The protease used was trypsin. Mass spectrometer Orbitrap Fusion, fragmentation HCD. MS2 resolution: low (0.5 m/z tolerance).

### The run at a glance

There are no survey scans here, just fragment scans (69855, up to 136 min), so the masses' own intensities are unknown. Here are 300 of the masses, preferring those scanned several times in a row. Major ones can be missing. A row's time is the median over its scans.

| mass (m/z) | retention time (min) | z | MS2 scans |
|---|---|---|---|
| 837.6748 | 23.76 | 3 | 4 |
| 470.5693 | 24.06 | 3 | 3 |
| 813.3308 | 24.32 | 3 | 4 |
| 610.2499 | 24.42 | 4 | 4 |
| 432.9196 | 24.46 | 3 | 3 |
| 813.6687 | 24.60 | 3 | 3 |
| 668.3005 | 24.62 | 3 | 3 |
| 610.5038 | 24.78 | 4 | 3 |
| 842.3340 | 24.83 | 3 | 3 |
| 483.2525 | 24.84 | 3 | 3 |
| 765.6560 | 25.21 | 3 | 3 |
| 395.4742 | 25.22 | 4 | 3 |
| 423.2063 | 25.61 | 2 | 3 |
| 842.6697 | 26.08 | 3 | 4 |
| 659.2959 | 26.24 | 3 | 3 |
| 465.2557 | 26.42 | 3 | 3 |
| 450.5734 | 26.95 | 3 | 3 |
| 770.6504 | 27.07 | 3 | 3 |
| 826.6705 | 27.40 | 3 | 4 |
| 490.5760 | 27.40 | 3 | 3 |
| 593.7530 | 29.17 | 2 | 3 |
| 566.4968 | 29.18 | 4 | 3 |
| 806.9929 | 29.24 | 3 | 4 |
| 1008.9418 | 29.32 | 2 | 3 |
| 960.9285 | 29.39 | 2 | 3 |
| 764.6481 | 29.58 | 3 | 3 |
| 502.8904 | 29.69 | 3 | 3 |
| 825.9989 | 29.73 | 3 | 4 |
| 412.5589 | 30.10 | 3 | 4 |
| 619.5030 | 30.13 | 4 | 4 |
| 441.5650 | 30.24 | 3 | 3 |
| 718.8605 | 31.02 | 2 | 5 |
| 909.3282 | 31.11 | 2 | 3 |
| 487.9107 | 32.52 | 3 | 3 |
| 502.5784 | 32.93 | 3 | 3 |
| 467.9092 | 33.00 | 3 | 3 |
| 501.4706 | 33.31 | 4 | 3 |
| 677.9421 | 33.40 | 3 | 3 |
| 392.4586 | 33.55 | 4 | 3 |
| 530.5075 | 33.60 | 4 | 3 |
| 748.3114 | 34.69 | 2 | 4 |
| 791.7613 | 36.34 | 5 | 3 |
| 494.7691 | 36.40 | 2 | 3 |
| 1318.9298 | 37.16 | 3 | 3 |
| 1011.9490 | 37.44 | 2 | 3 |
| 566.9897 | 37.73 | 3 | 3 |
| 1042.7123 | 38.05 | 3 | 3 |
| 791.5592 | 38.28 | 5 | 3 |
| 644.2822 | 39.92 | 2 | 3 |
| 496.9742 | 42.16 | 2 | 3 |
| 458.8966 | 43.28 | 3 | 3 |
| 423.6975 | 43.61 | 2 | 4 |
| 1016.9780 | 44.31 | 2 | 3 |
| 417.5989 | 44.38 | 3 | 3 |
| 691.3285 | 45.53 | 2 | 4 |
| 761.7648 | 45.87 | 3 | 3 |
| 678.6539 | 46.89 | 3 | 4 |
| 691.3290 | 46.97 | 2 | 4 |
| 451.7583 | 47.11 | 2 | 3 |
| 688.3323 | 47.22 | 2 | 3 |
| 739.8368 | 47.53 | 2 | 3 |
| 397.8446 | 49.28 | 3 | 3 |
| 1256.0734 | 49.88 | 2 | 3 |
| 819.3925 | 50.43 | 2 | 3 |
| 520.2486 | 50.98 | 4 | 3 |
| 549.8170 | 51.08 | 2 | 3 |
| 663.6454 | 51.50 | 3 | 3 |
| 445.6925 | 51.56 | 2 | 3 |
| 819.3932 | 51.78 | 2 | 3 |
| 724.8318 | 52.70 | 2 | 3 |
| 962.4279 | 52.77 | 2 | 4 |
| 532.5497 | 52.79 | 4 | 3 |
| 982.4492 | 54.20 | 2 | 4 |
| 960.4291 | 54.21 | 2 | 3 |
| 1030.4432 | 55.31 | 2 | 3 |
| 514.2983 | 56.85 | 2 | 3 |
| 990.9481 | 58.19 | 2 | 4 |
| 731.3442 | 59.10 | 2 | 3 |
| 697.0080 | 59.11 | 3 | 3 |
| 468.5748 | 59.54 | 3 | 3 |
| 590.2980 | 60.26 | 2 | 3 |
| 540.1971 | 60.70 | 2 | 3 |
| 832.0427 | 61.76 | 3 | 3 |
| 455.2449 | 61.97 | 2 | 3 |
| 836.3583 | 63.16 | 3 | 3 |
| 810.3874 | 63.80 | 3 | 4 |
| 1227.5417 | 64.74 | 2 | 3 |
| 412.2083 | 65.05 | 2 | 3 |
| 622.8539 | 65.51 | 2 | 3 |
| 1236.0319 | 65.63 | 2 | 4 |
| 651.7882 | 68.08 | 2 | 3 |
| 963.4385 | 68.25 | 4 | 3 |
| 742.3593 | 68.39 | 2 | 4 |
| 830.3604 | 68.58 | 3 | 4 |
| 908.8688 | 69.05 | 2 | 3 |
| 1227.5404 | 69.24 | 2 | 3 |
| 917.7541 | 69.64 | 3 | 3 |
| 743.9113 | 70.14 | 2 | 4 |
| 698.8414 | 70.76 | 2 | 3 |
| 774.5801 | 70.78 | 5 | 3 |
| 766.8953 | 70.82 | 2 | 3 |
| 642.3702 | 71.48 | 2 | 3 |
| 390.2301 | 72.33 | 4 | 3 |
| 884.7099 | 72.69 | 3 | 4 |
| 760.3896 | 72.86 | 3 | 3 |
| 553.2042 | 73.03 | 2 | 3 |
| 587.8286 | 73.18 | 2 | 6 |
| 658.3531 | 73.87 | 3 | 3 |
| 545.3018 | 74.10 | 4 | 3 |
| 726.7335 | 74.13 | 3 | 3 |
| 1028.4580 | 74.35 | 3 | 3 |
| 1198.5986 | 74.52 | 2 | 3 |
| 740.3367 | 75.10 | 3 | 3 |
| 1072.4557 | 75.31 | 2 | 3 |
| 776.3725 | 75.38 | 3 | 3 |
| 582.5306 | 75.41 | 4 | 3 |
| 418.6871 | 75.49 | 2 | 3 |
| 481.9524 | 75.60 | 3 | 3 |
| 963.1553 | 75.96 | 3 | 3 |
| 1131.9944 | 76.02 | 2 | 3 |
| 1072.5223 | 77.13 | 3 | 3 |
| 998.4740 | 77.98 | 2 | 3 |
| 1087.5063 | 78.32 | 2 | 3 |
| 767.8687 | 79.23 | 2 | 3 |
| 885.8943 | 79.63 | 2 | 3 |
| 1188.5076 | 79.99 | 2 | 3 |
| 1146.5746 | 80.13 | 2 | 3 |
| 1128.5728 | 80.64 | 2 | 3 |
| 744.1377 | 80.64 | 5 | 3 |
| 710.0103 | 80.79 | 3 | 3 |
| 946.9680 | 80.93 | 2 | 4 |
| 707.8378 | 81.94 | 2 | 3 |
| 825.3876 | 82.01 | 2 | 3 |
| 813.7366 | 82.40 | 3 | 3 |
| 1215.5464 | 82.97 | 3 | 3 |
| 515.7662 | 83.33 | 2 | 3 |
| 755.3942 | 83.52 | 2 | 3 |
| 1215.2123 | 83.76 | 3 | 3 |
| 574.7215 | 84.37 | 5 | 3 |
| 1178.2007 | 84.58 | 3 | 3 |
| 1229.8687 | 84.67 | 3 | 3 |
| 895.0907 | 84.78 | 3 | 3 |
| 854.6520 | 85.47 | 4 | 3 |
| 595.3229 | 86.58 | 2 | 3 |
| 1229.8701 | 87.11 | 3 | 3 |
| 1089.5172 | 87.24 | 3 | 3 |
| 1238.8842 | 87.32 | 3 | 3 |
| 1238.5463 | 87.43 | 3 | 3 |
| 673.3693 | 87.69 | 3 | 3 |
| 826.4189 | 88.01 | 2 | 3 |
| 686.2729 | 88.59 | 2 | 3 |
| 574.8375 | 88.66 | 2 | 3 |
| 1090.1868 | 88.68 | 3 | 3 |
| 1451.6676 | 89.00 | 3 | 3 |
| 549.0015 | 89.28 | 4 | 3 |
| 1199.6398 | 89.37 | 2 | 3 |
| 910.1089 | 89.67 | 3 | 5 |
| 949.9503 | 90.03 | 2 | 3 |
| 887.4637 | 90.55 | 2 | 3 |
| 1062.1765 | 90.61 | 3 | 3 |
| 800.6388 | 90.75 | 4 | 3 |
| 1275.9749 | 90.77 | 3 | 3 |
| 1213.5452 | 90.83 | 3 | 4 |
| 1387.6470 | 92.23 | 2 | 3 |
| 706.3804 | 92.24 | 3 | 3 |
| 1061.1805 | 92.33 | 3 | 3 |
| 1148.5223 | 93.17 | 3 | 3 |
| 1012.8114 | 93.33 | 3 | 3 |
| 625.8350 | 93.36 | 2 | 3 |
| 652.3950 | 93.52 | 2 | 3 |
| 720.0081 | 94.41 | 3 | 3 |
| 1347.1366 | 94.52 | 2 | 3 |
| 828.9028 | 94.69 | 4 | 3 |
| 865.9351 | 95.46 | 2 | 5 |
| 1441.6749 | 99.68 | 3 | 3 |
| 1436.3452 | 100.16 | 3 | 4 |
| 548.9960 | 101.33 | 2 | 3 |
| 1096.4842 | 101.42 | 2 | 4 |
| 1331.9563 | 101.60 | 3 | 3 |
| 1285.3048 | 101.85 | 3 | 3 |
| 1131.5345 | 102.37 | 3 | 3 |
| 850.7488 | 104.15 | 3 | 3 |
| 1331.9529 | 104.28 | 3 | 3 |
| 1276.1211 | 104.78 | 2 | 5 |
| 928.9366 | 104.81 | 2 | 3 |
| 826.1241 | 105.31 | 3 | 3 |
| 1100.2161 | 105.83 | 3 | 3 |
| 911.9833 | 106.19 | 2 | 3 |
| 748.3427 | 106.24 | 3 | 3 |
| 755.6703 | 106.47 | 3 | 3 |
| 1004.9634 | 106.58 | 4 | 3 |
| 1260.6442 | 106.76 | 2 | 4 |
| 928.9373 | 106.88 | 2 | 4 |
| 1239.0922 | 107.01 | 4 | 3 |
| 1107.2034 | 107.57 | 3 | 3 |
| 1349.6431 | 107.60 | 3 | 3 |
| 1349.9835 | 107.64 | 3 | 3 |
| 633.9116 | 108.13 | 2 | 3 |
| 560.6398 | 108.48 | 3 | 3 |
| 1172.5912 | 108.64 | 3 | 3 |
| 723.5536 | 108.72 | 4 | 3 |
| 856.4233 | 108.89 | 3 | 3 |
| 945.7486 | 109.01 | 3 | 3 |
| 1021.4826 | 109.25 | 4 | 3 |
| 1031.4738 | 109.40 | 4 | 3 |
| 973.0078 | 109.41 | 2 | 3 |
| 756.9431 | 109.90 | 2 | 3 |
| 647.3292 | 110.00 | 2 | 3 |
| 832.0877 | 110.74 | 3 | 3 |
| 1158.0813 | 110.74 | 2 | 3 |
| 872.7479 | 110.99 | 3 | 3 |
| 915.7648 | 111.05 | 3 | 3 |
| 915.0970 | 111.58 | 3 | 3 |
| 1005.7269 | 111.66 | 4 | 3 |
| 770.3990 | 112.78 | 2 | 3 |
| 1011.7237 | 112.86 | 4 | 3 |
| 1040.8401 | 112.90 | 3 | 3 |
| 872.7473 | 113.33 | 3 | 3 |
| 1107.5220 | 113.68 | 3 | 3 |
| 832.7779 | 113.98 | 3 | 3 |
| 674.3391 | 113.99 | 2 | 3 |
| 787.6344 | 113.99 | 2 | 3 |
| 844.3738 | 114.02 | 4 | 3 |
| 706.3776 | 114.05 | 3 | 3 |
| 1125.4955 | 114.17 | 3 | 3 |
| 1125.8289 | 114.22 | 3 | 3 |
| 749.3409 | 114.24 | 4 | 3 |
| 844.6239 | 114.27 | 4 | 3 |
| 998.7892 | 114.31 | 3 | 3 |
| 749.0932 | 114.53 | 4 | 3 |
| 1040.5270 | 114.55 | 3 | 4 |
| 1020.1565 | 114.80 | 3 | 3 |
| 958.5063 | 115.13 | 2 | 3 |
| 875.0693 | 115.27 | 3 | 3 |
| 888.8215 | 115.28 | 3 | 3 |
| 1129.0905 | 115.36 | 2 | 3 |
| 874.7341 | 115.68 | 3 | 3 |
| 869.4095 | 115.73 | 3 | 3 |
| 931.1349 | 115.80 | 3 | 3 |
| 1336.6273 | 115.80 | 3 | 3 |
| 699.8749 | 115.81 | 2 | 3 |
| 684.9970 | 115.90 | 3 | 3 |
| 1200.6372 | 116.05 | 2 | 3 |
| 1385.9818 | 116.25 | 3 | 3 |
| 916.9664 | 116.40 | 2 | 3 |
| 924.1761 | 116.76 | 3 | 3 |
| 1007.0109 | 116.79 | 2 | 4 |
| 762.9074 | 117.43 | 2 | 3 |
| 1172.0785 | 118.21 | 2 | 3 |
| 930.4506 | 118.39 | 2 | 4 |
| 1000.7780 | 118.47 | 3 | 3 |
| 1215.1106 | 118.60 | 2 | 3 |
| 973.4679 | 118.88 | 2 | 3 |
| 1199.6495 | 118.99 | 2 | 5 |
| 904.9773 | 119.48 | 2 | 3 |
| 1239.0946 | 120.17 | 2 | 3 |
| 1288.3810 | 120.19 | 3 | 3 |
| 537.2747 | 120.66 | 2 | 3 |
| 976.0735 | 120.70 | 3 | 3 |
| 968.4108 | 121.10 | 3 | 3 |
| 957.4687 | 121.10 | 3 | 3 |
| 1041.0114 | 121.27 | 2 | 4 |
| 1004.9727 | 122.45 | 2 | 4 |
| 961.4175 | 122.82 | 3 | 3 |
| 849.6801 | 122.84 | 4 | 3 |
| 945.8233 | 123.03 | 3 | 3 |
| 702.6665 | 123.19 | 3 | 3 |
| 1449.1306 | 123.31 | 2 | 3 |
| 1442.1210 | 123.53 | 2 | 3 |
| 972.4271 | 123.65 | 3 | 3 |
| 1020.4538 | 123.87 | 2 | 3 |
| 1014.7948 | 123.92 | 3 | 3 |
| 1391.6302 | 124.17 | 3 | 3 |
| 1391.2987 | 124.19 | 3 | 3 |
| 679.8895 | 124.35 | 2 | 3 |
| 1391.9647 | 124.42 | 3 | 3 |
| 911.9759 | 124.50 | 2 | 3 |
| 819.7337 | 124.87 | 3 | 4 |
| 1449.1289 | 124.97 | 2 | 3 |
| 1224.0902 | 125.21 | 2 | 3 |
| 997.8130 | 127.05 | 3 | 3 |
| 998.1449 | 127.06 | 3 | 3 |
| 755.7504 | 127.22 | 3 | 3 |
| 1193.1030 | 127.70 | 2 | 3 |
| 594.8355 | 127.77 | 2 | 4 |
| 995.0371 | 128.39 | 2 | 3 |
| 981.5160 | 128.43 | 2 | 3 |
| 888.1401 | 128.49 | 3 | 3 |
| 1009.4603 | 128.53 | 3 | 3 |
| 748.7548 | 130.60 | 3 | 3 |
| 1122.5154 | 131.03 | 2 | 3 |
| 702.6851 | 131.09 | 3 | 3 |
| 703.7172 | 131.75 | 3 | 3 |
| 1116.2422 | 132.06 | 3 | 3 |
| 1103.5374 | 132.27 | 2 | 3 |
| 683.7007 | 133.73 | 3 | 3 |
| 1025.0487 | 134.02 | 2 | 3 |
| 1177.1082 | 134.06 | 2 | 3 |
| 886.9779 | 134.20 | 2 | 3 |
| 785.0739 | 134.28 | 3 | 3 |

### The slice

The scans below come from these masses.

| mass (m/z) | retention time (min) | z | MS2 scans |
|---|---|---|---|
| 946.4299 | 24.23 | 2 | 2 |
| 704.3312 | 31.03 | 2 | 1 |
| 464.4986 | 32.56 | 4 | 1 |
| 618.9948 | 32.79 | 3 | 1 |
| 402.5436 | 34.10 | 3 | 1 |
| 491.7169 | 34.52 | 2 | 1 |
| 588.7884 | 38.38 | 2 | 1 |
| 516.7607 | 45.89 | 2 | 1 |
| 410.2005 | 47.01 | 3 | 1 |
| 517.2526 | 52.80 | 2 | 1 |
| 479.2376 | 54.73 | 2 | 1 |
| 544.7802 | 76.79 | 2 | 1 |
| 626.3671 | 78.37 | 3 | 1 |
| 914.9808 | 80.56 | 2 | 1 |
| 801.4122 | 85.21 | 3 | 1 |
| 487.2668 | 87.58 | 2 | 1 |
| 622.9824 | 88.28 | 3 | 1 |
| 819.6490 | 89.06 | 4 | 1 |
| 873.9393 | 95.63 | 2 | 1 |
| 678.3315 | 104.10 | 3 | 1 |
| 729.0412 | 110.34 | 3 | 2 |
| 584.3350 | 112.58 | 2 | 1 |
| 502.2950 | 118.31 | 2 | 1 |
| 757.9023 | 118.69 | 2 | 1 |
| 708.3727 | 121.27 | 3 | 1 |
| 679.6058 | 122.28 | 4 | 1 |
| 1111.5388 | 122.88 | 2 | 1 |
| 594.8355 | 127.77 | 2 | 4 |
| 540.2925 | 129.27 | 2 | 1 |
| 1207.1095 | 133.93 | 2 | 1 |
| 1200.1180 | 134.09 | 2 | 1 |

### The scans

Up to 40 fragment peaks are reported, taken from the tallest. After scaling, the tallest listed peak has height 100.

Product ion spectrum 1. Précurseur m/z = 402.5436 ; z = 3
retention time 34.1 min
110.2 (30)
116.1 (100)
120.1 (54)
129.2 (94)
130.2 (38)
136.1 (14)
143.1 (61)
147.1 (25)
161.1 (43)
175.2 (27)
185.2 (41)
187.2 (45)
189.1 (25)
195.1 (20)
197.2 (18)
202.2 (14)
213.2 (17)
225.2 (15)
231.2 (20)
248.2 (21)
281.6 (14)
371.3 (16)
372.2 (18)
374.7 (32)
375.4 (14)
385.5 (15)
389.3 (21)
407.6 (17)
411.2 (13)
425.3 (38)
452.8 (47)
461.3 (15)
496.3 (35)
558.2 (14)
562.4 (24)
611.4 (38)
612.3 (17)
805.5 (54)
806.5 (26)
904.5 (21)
Proposed peptide: not identified

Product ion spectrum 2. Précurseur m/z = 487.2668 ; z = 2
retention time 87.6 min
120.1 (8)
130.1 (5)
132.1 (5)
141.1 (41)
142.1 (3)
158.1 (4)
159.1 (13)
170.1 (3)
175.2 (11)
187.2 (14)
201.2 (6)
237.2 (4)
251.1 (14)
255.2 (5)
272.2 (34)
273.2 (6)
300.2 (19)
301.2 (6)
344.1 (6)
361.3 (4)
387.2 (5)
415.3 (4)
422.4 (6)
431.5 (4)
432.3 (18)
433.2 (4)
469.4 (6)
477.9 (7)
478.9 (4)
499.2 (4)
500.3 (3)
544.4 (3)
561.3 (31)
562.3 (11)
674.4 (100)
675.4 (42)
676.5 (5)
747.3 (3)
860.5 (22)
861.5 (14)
Proposed peptide: LWLEAWR
Conf.: almost certain
Assigned peaks:
y5+ 674.4
y5+ 13C 675.4
a2+ 272.2
y4+ 561.3
y6+ 860.5
b2+ 300.2
y3+ 432.3
y6+ 13C 861.5
immonium W 159.1
y4+ 13C 562.3
y1+ 175.2
y2-NH3+ 344.1
y3-NH3+ 415.3
y3+ 13C 433.2
y2+ 361.3
y1-NH3+ 158.1

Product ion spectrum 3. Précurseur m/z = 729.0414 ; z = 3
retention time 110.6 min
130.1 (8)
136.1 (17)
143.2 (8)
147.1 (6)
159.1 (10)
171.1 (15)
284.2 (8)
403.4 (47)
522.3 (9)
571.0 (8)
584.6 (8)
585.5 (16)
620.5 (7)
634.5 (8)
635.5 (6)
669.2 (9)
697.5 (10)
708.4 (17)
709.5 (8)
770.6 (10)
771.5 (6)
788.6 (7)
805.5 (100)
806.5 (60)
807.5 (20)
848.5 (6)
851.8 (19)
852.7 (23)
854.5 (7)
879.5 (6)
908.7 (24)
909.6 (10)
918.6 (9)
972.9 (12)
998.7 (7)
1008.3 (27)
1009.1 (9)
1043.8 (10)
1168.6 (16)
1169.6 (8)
Proposed peptide: VAAQLYWQGEVIPGEISFR with a sodium ion in place of a proton (+21.982 Da); the site is not settled
Conf.: highly likely
Assigned peaks:
y7+ 805.5
y7+ 13C 806.5
y7++ 403.4
y17++ 1008.3
y15++ 908.7
y14++ 851.8
immonium Y 136.1
y6+ 708.4
b10+ or y10+ 1168.6
b2+ 171.1
y16++ 972.9
y18++ 1043.8
y13++ 770.6
immonium W 159.1
y4+ 522.3
y8+ 918.6
b11++ 634.5
y6+ 13C 709.5
a2+ 143.2
y7-NH3+ 788.6

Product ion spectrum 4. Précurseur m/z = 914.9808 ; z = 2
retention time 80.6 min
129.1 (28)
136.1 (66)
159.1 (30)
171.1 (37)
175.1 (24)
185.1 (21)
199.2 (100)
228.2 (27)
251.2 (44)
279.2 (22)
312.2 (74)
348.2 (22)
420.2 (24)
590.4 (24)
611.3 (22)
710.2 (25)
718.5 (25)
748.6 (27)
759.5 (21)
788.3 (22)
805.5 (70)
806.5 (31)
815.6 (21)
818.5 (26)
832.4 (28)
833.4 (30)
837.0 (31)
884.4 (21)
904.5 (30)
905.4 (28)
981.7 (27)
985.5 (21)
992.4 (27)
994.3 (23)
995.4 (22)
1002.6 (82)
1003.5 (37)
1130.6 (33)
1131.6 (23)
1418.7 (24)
Proposed peptide: VVIVGCGAQGLNQGLNMR
Conf.: highly likely
Assigned peaks:
b2+ 199.2
y9+ 1002.6
b3+ 312.2
y9+ 13C 1003.5
a2+ 171.1
y10+ 1130.6
y7+ 832.4
y6+ 718.5
y14++ 710.2
y3+ 420.2
y5+ 590.4
y14+ 1418.7
y1+ 175.1
y10+ 13C 1131.6
b7-NH3+ 611.3
y15++ 759.5
y9-NH3+ 985.5
b10+ 884.4

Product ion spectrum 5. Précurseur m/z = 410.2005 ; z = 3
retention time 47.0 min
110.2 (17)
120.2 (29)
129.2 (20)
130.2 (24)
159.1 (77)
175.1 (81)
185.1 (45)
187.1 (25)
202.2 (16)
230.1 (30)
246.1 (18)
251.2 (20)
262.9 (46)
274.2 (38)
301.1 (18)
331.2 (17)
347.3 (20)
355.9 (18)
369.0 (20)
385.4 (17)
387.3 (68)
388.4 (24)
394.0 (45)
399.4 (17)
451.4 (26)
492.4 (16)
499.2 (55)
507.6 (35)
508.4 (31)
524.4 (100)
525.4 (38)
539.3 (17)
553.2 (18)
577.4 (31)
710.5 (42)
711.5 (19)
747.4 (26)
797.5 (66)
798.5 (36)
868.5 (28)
Proposed peptide: MNDASWHLVR
Conf.: almost certain
Assigned peaks:
y4+ 524.4
y1+ 175.1
immonium W 159.1
y3+ 387.3
y6+ 797.5
y4++ 262.9
y5+ 710.5
y4+ 13C 525.4
y2+ 274.2
y6+ 13C 798.5
y7+ 868.5
y3+ 13C 388.4
b5-H2O++ 251.2
y5+ 13C 711.5
b2+ 246.1
y5++ 355.9
immonium H 110.2
y6++ 399.4
y8++ 492.4

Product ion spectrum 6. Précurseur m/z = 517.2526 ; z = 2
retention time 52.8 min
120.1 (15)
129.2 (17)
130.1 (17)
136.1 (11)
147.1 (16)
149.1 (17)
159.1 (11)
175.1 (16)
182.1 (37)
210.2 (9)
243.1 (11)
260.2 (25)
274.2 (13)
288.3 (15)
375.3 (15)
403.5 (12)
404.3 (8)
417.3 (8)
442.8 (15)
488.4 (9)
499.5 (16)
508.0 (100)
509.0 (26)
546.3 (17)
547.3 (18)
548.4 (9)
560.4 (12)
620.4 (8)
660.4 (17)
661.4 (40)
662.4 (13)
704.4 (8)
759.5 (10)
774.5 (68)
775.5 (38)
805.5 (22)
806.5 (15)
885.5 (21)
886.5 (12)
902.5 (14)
Proposed peptide: MQLN(deam)EELR
Conf.: almost certain
Assigned peaks:
parent-H2O++ 508.0
y6+ 774.5
y5+ 661.4
y6+ 13C 775.5
b2+ 260.2
y7-NH3+ 885.5
y4+ 546.3
y1+ 175.1
y2+ 288.3
y7+ 902.5
y5+ 13C 662.4
y7-NH3+ 13C 886.5
b2-NH3+ 243.1
b4+ 488.4
y3+ 417.3

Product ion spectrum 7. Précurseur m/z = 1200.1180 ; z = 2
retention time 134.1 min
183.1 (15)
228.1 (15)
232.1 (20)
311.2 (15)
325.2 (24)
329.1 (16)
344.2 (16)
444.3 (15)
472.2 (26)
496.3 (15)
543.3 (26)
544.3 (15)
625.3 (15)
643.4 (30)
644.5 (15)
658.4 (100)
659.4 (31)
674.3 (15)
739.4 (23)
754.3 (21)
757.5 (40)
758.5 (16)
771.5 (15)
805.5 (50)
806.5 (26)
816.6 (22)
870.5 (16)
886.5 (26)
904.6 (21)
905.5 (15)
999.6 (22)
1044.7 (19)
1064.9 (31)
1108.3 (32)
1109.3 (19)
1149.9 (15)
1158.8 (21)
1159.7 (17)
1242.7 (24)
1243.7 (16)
Proposed peptide: EVPINFAMAALGGEIEVPTLDGR
Conf.: highly likely
Assigned peaks:
y6+ 658.4
y7+ 757.5
y6+ 13C 659.4
y8+ 886.5
y5-H2O+ 543.3
y12+ 1242.7
y7-H2O+ 739.4
y9+ 999.6
b7-NH3+ 754.3
y2+ 232.1
b10+ 1044.7
y12+ 13C 1243.7
y7+ 13C 758.5
b7+ 771.5

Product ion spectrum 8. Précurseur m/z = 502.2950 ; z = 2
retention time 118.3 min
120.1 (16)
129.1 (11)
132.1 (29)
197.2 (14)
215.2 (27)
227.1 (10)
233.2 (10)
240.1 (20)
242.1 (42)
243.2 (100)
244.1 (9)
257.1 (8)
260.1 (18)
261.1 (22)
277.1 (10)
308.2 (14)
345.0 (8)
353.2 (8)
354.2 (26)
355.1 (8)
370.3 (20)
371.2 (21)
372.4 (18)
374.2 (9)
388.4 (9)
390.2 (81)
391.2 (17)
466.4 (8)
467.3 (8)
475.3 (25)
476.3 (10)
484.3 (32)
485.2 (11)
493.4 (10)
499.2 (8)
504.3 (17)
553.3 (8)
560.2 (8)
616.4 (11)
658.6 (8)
Proposed peptide: IEFLIQQL
Conf.: almost certain
Assigned peaks:
b2+ 243.2
b3+ 390.2
y2-H2O+ 242.1
y4-NH3+ 484.3
y1+ 132.1
a2+ 215.2
a4+ 475.3
y3-NH3+ 371.2
y3-H2O+ 370.3
y2+ 260.1
b3+ 13C 391.2
immonium F 120.1
y4-NH3+ 13C 485.2
b5+ 616.4
parent-H2O++ 493.4

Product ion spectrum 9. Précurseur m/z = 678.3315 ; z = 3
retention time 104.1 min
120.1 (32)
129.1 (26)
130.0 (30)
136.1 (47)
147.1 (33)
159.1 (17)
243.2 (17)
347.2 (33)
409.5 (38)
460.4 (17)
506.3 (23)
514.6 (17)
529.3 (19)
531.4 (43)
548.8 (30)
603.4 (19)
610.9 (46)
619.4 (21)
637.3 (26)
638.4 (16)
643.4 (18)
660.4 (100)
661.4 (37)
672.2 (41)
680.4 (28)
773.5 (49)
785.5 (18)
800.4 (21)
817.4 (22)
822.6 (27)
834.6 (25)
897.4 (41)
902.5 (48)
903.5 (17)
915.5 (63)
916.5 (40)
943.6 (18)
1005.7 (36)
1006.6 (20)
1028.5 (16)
Proposed peptide: EEQHLYDLCELEALSLK
Conf.: highly likely
Assigned peaks:
y6+ 660.4
b7+ 915.5
y7+ 773.5
y8+ 902.5
immonium Y 136.1
y5+ 531.4
b7+ 13C 916.5
y6+ 13C 661.4
y9+ 1005.7
y3+ 347.2
y1+ 147.1
y1-NH3+ or b2++ 130.0
b5+ 637.3
y1-H2O+ 129.1
b5-H2O+ 619.4
b6+ 800.4
y9+ 13C 1006.6
y16-H2O++ 943.6
y6-NH3+ 643.4
y2-NH3+ 243.2
b8++ 514.6
y8+ 13C 903.5
y4+ 460.4
b8+ 1028.5

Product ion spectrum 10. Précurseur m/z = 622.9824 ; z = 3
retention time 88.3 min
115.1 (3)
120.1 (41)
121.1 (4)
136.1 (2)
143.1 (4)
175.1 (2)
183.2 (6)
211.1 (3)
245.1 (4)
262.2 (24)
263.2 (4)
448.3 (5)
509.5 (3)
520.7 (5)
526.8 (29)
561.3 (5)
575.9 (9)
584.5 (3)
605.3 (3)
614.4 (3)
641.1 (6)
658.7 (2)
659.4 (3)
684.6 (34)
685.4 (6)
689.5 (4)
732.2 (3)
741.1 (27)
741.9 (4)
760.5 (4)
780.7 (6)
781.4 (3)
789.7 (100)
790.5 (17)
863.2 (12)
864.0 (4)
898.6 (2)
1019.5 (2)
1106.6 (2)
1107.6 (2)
Proposed peptide: AAFPLSLQQEAQIADSR and a sodium ion in place of a proton (+21.982 Da), position not fixed by the fragments
Conf.: highly likely
Assigned peaks:
y14++ 789.7
immonium F 120.1
y12++ 684.6
y13++ 741.1
y2+ 262.2
y15++ 863.2
y11++ 641.1
y5+ 561.3
y4+ 448.3
b2+ 143.1
y2-NH3+ 245.1
y6+ 689.5
y7+ 760.5
a2+ 115.1
y10++ 584.5
y16++ 898.6
b10+ 1107.6
y1+ 175.1

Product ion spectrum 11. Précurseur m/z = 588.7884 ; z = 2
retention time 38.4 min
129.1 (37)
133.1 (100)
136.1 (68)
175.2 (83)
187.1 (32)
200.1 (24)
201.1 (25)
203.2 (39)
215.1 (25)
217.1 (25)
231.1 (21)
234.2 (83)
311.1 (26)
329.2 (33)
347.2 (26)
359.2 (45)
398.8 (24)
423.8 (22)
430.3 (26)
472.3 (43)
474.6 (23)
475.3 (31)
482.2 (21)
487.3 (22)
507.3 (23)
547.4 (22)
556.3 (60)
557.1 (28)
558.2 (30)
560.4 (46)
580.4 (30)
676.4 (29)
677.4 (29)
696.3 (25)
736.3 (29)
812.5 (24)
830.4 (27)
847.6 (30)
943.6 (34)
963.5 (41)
Proposed peptide: VMQAQGSQLTN
Conf.: almost certain
Assigned peaks:
y1+ 133.1
y2+ 234.2
b3+ 359.2
a2+ 203.2
b9+ 943.6
y3-H2O+ 329.2
y4+ 475.3
b5+ 558.2
b8+ 830.4
y3+ 347.2
b4+ 430.3
y2-NH3+ 217.1
b2+ 231.1

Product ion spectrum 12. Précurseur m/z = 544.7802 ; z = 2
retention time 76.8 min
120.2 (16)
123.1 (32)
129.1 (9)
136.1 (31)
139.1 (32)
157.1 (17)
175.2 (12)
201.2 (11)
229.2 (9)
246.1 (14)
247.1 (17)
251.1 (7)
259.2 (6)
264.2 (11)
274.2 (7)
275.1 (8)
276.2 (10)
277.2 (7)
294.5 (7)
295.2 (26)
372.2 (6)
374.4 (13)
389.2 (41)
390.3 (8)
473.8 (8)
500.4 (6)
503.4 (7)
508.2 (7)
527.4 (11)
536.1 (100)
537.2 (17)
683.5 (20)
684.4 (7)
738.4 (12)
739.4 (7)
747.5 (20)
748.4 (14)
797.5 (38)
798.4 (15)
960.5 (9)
Proposed peptide: QYNFFLTR
Conf.: almost certain
Assigned peaks:
parent-H2O++ 536.1
y3+ or b3-NH3+ 389.2
y6+ 797.5
immonium Y 136.1
y5+ 683.5
y1-H2O+ 157.1
immonium F 120.2
y6+ 13C 798.4
y1+ 175.2
a2+ 264.2
y2+ 276.2
y7+ 960.5
b2-NH3+ 275.1
y5+ 13C 684.4
b2-H2O+ 274.2
y2-NH3+ 259.2
y3-NH3+ 372.2

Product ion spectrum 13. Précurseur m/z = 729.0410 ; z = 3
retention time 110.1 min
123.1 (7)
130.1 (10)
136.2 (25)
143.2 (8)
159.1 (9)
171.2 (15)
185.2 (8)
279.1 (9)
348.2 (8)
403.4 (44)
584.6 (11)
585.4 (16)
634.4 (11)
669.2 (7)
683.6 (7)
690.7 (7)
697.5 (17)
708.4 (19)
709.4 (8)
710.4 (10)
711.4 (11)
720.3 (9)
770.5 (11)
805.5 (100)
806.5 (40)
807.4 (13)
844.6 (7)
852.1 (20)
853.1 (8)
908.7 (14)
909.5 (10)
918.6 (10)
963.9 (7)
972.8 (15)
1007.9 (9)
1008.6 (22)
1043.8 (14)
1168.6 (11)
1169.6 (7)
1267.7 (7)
Same precursor as scan 3. Shared peaks include that scan's y7++, y8+, y13++, y14++, y15++, y16++, y17++ and y18++.
Proposed peptide: VAAQLYWQGEVIPGEISFR, carrying a sodium ion in place of a proton (+21.982 Da) at an undetermined site
Conf.: highly likely
Assigned peaks:
y7+ 805.5
y7++ 403.4
y7+ 13C 806.5
immonium Y 136.2
y14++ 852.1
y6+ 708.4
b2+ 171.2
y16++ 972.8
y15++ 908.7
y18++ 1043.8
b11++ or y5-NH3+ 634.4
y13++ 770.5
y10+ or b10+ 1168.6
y10++ or b10++ 584.6
y8+ 918.6
immonium W 159.1
y17++ 1007.9
a2+ 143.2
y6+ 13C 709.4
b11+ 1267.7

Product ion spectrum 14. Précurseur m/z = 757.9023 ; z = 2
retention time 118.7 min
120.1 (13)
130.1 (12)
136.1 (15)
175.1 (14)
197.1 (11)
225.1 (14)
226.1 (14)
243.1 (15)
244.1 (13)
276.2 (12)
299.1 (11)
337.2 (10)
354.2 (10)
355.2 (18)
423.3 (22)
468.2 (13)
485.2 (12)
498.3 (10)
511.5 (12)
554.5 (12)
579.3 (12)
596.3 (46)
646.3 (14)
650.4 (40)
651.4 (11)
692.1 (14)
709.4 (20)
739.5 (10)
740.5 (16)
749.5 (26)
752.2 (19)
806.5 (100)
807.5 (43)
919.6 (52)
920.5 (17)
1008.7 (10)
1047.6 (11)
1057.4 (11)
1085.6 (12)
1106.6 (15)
Proposed peptide: (pyro)-QLENQLGVNLFTR
Conf.: almost certain
Assigned peaks:
y7+ 806.5
y8+ 919.6
b5+ 596.3
y7+ 13C 807.5
y5+ 650.4
y6+ 749.5
y3+ 423.3
b6+ 709.4
y8+ 13C 920.5
b2+ 225.1
y11++ 646.3
y1+ 175.1
b4+ 468.2
immonium F 120.1
b5-NH3+ 579.3
y2+ 276.2
y5+ 13C 651.4
y9+ 1047.6
a2+ 197.1
b3-NH3+ 337.2
b3+ 354.2

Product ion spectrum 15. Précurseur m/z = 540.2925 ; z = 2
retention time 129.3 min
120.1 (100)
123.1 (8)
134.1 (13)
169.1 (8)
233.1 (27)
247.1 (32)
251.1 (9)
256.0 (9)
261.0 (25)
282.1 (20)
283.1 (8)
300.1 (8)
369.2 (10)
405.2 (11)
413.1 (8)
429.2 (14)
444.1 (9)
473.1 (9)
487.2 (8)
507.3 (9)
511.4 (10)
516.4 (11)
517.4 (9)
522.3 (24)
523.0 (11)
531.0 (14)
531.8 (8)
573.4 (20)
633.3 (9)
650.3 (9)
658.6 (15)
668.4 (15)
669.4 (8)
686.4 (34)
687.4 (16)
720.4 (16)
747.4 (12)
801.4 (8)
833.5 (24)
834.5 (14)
Proposed peptide: FGISPALFID
Conf.: almost certain
Assigned peaks:
b7+ 686.4
y2+ 247.1
b8+ 833.5
b6+ 573.4
b7+ 13C 687.4
b7-H2O+ 668.4
b8+ 13C 834.5
y1+ 134.1
b4+ 405.2
y4+ 507.3
b3-H2O+ 300.1
b7-H2O+ 13C 669.4

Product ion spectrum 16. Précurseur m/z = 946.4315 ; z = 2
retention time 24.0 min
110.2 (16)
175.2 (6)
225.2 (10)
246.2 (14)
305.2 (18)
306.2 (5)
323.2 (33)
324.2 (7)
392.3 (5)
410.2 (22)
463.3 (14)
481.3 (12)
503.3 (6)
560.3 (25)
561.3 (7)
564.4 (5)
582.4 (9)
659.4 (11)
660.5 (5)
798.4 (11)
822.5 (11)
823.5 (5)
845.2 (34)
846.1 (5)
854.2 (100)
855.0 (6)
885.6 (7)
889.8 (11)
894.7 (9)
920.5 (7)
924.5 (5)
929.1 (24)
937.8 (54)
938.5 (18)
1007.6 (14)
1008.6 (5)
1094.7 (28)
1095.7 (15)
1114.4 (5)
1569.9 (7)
Proposed peptide: not identified

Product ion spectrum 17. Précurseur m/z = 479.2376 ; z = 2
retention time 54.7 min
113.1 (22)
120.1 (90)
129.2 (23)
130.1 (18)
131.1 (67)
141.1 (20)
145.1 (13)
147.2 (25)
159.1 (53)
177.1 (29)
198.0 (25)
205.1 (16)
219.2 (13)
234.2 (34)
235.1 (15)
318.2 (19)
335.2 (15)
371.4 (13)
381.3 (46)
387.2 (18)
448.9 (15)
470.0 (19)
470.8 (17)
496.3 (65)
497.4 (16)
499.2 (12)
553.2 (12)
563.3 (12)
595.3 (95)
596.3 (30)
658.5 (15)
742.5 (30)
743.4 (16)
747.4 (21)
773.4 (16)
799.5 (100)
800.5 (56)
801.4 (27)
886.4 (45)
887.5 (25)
Proposed peptide: ASGFVDFSK
Conf.: almost certain
Assigned peaks:
y7+ 799.5
y5+ 595.3
immonium F 120.1
a2+ 131.1
y4+ 496.3
y7+ 13C 800.5
b2+ 159.1
y3+ 381.3
y8+ 886.4
y2+ 234.2
y5+ 13C 596.3
y6+ 742.5
y8+ 13C 887.5
y1+ 147.2
y1-H2O+ 129.2
b2-H2O+ 141.1
y4+ 13C 497.4
y6+ 13C 743.4
a4+ 335.2

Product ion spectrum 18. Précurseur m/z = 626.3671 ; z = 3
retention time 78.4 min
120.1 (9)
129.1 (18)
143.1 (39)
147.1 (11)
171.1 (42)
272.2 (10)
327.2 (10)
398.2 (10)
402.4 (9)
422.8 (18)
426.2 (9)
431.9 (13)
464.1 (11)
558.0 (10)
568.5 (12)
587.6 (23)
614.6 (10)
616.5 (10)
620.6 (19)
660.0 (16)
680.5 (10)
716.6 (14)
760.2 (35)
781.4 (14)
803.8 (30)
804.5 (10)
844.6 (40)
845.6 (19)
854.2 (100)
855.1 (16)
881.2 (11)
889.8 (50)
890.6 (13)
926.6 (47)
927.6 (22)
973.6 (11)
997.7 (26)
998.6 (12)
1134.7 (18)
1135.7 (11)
Proposed peptide: VATSSLALHAPSQIVAAIK
Conf.: almost certain
Assigned peaks:
y17++ 854.2
y18++ 889.8
y9+ 926.6
b2+ 171.1
a2+ 143.1
y15++ 760.2
y16++ 803.8
y10+ 997.7
y9+ 13C 927.6
parent-H2O+++ 620.6
y11+ 1134.7
y1-H2O+ 129.1
y13++ 660.0
y14++ 716.6
b9-H2O++ 431.9
b12++ 568.5
y10+ 13C 998.6
y1+ 147.1
y9++ 464.1
y6+ 614.6
b3+ 272.2
y4+ 402.4

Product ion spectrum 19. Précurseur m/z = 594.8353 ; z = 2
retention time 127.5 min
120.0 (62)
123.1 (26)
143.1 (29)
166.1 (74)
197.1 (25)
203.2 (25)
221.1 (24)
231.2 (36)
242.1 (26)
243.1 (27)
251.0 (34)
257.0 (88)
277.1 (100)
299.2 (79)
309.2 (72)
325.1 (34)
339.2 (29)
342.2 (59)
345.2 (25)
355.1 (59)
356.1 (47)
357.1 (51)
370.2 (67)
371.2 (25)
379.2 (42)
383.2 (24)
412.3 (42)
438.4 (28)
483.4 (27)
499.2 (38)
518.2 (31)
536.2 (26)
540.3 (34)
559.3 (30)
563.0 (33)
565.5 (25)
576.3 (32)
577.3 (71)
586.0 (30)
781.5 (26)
Proposed peptide: AANIIGIQIEF
Conf.: almost certain
Assigned peaks:
b3+ 257.0
y1+ 166.1
b4+ 370.2
immonium F 120.0
a4+ 342.2
b6+ 540.3
parent-H2O++ 586.0
b2+ 143.1
b5+ 483.4
y4+ 536.2
b8+ 781.5

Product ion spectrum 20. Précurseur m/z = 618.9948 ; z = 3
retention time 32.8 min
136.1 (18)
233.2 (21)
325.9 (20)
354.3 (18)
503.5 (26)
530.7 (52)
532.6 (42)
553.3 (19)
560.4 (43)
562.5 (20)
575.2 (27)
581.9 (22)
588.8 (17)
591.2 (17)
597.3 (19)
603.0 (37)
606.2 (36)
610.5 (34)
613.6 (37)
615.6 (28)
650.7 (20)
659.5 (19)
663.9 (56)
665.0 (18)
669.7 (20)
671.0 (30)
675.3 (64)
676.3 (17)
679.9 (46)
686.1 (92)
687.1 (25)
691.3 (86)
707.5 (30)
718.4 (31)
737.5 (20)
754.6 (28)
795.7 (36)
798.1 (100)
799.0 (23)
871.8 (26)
Proposed peptide: LFSHPREPALGPHGPSR
Conf.: almost certain
Assigned peaks:
y15++ 798.1
y13++ 686.1
y15+++ 532.6
y7+ 707.5
y14++ 754.6
b10++ 575.2
y16++ 871.8
y14+++ 503.5
a2+ 233.2
y6++ 325.9
y5+ 553.3
y7++ 354.3

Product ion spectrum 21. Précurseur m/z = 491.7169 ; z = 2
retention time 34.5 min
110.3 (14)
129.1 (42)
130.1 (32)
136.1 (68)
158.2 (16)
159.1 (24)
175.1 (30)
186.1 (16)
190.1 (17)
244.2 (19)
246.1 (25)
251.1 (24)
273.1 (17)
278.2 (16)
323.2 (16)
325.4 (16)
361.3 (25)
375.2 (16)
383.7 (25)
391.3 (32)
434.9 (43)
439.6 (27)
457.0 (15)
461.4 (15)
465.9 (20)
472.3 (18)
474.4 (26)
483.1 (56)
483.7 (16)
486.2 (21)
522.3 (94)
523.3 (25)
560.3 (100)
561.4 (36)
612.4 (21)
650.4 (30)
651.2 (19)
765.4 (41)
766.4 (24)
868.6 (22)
Proposed peptide: NCDKMICR
Conf.: highly likely
Assigned peaks:
y4+ 522.3
parent-H2O++ 483.1
y7++ 434.9
y6+ 765.4
y3+ 391.3
y5+ 650.4
y1+ 175.1
y4+ 13C 523.3
y6+ 13C 766.4
y7+ 868.6
a2+ 190.1
y1-NH3+ 158.2
y2+ 278.2

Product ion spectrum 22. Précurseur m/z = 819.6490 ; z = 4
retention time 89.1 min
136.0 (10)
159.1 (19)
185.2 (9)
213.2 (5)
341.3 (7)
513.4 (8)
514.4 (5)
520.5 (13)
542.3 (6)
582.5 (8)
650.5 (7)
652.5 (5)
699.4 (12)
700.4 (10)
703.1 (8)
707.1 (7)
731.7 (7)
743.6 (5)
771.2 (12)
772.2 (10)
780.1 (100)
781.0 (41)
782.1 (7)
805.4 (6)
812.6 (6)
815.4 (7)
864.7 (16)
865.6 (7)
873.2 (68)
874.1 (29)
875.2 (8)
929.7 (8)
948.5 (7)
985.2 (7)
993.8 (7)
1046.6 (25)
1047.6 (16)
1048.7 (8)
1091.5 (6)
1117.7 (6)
Proposed peptide: VIQNSTECTDAQQIWPGTWAPHIGNMHLK
Conf.: highly likely
Assigned peaks:
y14++ 780.1
y15++ 873.2
y9+ 1046.6
immonium W 159.1
y15-NH3++ 864.7
y9+ 13C 1047.6
y14+++ 520.5
y6+ 699.4
y14-H2O++ 771.2
a2+ 185.2
y15+++ 582.5
y12++ 703.1
y16++ 929.7
a9+ 948.5
b3+ 341.3
y17++ 993.8
y13++ 731.7
b10+ 1091.5
b5+ 542.3
y10+ 1117.7
y7+ 812.6
y11++ 652.5
b2+ 213.2

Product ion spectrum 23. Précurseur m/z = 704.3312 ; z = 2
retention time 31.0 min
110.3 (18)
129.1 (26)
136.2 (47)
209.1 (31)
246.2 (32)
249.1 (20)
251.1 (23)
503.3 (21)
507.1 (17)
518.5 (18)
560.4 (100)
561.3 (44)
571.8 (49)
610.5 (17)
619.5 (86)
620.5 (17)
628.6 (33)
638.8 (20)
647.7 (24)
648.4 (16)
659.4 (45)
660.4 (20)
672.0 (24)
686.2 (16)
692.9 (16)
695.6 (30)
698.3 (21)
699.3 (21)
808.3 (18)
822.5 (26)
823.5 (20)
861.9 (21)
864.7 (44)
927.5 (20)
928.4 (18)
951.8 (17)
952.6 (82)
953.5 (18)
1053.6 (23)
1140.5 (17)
Proposed peptide: LGPSTGSTAETQCR
Conf.: highly likely
Assigned peaks:
y12++ 619.5
y9+ 952.6
parent-H2O++ 695.6
y13++ 647.7
y10+ 1053.6
y13-H2O++ 638.8
y9+ 13C 953.5
y7+ 808.3
y12-H2O++ 610.5
y4+ 507.1
y11+ 1140.5

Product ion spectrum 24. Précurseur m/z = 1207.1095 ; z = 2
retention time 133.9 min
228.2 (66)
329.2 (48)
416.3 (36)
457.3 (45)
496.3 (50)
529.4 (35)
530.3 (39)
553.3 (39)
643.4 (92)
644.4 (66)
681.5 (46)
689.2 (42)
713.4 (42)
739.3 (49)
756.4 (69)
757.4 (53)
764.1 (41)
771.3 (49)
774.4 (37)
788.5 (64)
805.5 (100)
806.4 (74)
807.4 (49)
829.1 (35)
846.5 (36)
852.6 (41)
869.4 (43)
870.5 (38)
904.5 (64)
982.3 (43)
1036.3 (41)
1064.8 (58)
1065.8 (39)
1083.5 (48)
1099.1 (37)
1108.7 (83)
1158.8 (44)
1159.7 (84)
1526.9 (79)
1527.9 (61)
Proposed peptide: NAIDDGCVVPGAGAVEVAMAEALIK
Conf.: highly likely
Assigned peaks:
y16+ 1526.9
b8+ 788.5
y16+ 13C 1527.9
b8-NH3+ 771.3
b9-H2O+ 869.4
b7+ 689.2
y16++ 764.1
y8+ 846.5
b5+ 529.4

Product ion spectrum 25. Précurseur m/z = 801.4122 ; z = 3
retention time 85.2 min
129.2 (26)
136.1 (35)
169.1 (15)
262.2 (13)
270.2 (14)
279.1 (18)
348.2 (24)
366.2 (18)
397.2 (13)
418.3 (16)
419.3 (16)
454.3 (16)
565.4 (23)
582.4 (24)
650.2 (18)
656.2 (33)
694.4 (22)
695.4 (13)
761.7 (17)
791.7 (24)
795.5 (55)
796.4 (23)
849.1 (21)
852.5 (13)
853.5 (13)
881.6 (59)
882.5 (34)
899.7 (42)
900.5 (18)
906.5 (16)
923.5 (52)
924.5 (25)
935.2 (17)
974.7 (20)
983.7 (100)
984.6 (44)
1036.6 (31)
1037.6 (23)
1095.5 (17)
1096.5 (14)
Proposed peptide: GELKPGDALPTESALQTEFGVSR
Conf.: highly likely
Assigned peaks:
b9+ 881.6
y7+ 795.5
y8+ 923.5
b9+ 13C 882.5
y9+ 1036.6
y8+ 13C 924.5
b6+ 582.4
y9+ 13C 1037.6
y7+ 13C 796.4
y5+ 565.4
y6+ 694.4
y14++ 761.7
y4+ 418.3
y8-NH3+ 906.5
b2-H2O+ 169.1
y2+ 262.2

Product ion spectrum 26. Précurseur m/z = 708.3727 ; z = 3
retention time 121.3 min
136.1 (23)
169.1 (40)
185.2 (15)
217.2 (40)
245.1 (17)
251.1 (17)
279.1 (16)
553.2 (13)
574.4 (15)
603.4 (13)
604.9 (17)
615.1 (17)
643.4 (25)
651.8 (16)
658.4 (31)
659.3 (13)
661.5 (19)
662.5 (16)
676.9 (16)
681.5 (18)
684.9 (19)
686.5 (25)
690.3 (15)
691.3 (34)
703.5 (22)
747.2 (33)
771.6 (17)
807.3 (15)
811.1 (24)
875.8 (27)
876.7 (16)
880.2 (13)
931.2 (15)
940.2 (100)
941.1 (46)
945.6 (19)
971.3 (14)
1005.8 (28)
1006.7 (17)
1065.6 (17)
Proposed peptide: unassigned

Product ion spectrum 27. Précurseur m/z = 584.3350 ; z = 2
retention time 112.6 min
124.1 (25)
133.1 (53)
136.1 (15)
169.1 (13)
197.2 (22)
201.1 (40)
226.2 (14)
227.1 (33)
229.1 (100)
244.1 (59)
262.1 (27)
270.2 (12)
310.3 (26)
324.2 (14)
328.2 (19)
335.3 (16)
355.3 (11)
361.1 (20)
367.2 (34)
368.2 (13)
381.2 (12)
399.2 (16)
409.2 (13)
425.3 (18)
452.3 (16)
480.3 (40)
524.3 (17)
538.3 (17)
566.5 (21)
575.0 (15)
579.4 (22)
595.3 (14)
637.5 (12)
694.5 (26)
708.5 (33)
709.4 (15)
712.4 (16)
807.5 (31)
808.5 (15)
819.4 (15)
Proposed peptide: VEVPVLGIVEN
Conf.: almost certain
Assigned peaks:
b2+ 229.1
y2-H2O+ 244.1
y1+ 133.1
a2+ 201.1
b8+ 807.5
y2+ 262.1
b7+ 694.5
b3-H2O+ 310.3
y3+ 361.1
b3+ 328.2
b4+ 425.3
b5+ 524.3
b8+ 13C 808.5
b6+ 637.5

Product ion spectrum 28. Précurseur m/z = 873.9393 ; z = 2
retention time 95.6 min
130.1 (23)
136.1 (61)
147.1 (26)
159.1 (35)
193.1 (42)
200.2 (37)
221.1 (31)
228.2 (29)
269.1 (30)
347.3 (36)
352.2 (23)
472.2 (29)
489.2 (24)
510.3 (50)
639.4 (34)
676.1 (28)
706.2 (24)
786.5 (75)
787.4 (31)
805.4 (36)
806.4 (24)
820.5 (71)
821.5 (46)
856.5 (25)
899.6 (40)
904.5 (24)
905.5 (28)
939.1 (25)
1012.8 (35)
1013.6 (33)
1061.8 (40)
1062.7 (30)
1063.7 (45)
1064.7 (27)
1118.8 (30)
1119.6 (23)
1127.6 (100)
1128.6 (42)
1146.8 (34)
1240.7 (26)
Proposed peptide: GYGTQINNIFEYSLK
Conf.: almost certain
Assigned peaks:
y9+ 1127.6
y6+ 786.5
immonium Y 136.1
y4+ 510.3
y9+ 13C 1128.6
a2+ 193.1
y7+ 899.6
y3+ 347.3
y5+ 639.4
y8+ 1013.6
b2+ 221.1
y6+ 13C 787.4
y11-H2O++ 676.1
y1+ 147.1
y10+ 1240.7
b5-H2O+ 489.2
y1-NH3+ 130.1

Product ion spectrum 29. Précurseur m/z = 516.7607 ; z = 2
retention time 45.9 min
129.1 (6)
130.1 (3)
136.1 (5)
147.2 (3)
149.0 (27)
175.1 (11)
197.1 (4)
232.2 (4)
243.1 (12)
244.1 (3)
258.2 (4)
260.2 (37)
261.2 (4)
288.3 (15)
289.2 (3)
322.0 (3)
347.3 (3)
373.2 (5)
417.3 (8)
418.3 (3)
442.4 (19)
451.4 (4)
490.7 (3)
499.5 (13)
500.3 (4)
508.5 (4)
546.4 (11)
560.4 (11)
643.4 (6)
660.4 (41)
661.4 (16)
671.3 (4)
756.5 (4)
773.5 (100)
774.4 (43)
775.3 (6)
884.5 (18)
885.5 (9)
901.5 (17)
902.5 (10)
Against scan 6, the neutral mass is about 0.98 Da lighter. Recurring here: scan 6's b2+, y1+, y2+, y3+ and y4+.
Proposed peptide: MQLNEELR
Conf.: almost certain
Assigned peaks:
y6+ 773.5
y6+ 13C 774.4
y5+ 660.4
b2+ 260.2
y7-H2O++ 442.4
y7-NH3+ 884.5
y7+ 901.5
y5+ 13C 661.4
y2+ 288.3
b2-NH3+ 243.1
y4+ 546.4
y1+ 175.1
y7+ 13C 902.5
y7-NH3+ 13C 885.5
y3+ 417.3
y5-NH3+ 643.4
b3+ 373.2
y6-NH3+ 756.5
y7++ 451.4
a2+ 232.2
y3+ 13C 418.3

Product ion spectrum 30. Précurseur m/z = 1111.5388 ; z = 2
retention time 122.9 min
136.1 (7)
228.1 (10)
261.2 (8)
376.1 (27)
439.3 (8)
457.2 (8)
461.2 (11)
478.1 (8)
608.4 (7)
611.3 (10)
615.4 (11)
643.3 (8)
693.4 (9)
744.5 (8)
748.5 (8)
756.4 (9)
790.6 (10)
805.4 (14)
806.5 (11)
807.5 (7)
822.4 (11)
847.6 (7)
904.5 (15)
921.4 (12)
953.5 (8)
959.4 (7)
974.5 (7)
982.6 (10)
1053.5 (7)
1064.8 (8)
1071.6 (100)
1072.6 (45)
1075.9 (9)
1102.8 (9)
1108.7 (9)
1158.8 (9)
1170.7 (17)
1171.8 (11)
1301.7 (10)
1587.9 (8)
Proposed peptide: MEDLFGEVMVPTEEVVEIR
Conf.: almost certain
Assigned peaks:
y9+ 1071.6
y9+ 13C 1072.6
b3+ 376.1
y10+ 1170.7
b8+ 921.4
y10+ 13C 1171.8
y5+ 615.4
b7+ 822.4
a4+ 461.2
y11+ 1301.7
y13-H2O++ 756.4
parent-H2O++ 1102.8
b6+ 693.4
b2+ 261.2
y6+ 744.5
y9-H2O+ 1053.5
y8+ 974.5
a5+ 608.4

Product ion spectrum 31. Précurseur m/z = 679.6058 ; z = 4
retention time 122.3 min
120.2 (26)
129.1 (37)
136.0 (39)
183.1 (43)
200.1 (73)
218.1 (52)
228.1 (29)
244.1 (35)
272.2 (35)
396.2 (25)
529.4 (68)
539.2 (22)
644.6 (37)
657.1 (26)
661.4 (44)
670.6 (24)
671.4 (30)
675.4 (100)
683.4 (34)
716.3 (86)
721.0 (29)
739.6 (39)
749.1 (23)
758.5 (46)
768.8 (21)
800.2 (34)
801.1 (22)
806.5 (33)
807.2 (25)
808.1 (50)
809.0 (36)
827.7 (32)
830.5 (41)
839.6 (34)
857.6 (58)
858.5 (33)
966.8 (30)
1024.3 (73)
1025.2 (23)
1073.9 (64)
Proposed peptide: QVAN(deam)GVVDAFVHTVEQYVTKPVDAK
Conf.: more likely than not
Assigned peaks:
parent-H2O++++ 675.4
y19+++ 716.3
a2+ or y2-H2O+ 200.1
y18++ 1024.3
y5+ 529.4
y19++ 1073.9
y8+ or y15++ 857.6
y2+ 218.1
y14++ 808.1
y7+ 758.5
y23+++ 830.5
immonium Y 136.0
y13++ 739.6
y1-H2O+ 129.1
y18+++ 683.4
y22+++ 806.5
y17++ 966.8
b2+ 228.1
immonium F 120.2
y6+ 657.1
b4-H2O+ 396.2
b13++ 670.6
y20+++ 749.1
y14+++ 539.2

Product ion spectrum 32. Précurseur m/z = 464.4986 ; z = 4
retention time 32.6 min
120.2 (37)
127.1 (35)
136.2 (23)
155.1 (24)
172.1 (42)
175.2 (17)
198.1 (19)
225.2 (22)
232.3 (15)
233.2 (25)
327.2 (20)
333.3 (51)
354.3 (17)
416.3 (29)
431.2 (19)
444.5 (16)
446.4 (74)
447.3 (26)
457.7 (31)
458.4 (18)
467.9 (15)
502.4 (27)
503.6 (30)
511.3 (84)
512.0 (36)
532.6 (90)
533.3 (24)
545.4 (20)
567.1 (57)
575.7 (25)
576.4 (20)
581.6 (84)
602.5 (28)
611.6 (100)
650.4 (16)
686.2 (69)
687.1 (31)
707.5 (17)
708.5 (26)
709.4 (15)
Same neutral mass as scan 20, at another charge and at about the same time. The peaks in common include scan 20's y7+, y7++, y13++, y14+++ and y15+++.
Proposed peptide: LFSHPREPALGPHGPSR
Conf.: almost certain
Assigned peaks:
y15+++ 532.6
y16+++ 581.6
y9++ 446.4
y13++ 686.2
immonium F 120.2
y13+++ 457.7
y14+++ 503.6
y4+ 416.3
a2+ 233.2
y1+ 175.2
y7++ 354.3
y7+ 707.5
y6+ 650.4

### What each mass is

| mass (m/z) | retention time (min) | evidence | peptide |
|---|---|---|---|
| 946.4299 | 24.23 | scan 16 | unlabelled |
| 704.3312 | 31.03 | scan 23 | LGPSTGSTAETQCR |
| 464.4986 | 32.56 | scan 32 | LFSHPREPALGPHGPSR |
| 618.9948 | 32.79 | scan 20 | LFSHPREPALGPHGPSR |
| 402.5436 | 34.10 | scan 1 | unlabelled |
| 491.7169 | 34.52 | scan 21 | NCDKMICR |
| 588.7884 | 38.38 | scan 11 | VMQAQGSQLTN |
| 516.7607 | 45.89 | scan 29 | MQLNEELR |
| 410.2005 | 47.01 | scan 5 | MNDASWHLVR |
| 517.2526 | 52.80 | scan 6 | MQLN(deam)EELR |
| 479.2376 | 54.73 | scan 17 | ASGFVDFSK |
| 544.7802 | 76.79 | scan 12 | QYNFFLTR |
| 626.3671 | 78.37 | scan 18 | VATSSLALHAPSQIVAAIK |
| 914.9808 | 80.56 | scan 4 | VVIVGCGAQGLNQGLNMR |
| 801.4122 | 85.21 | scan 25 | GELKPGDALPTESALQTEFGVSR |
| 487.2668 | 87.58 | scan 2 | LWLEAWR |
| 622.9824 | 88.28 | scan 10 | AAFPLSLQQEAQIADSR + a sodium ion in place of a proton (+21.982 Da) (site open) |
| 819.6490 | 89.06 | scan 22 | VIQNSTECTDAQQIWPGTWAPHIGNMHLK |
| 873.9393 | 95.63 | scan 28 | GYGTQINNIFEYSLK |
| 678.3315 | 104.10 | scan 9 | EEQHLYDLCELEALSLK |
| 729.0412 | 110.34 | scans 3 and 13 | VAAQLYWQGEVIPGEISFR and a sodium ion in place of a proton (+21.982 Da), position not fixed by the fragments |
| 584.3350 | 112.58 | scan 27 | VEVPVLGIVEN |
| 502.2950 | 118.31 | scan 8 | IEFLIQQL |
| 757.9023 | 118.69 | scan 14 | (pyro)-QLENQLGVNLFTR |
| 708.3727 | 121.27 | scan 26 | unlabelled |
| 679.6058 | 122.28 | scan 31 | QVAN(deam)GVVDAFVHTVEQYVTKPVDAK (uncertain) |
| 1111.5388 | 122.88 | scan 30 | MEDLFGEVMVPTEEVVEIR |
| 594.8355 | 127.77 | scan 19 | AANIIGIQIEF |
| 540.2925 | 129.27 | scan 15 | FGISPALFID |
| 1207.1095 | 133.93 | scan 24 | NAIDDGCVVPGAGAVEVAMAEALIK |
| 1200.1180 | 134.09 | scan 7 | EVPINFAMAALGGEIEVPTLDGR |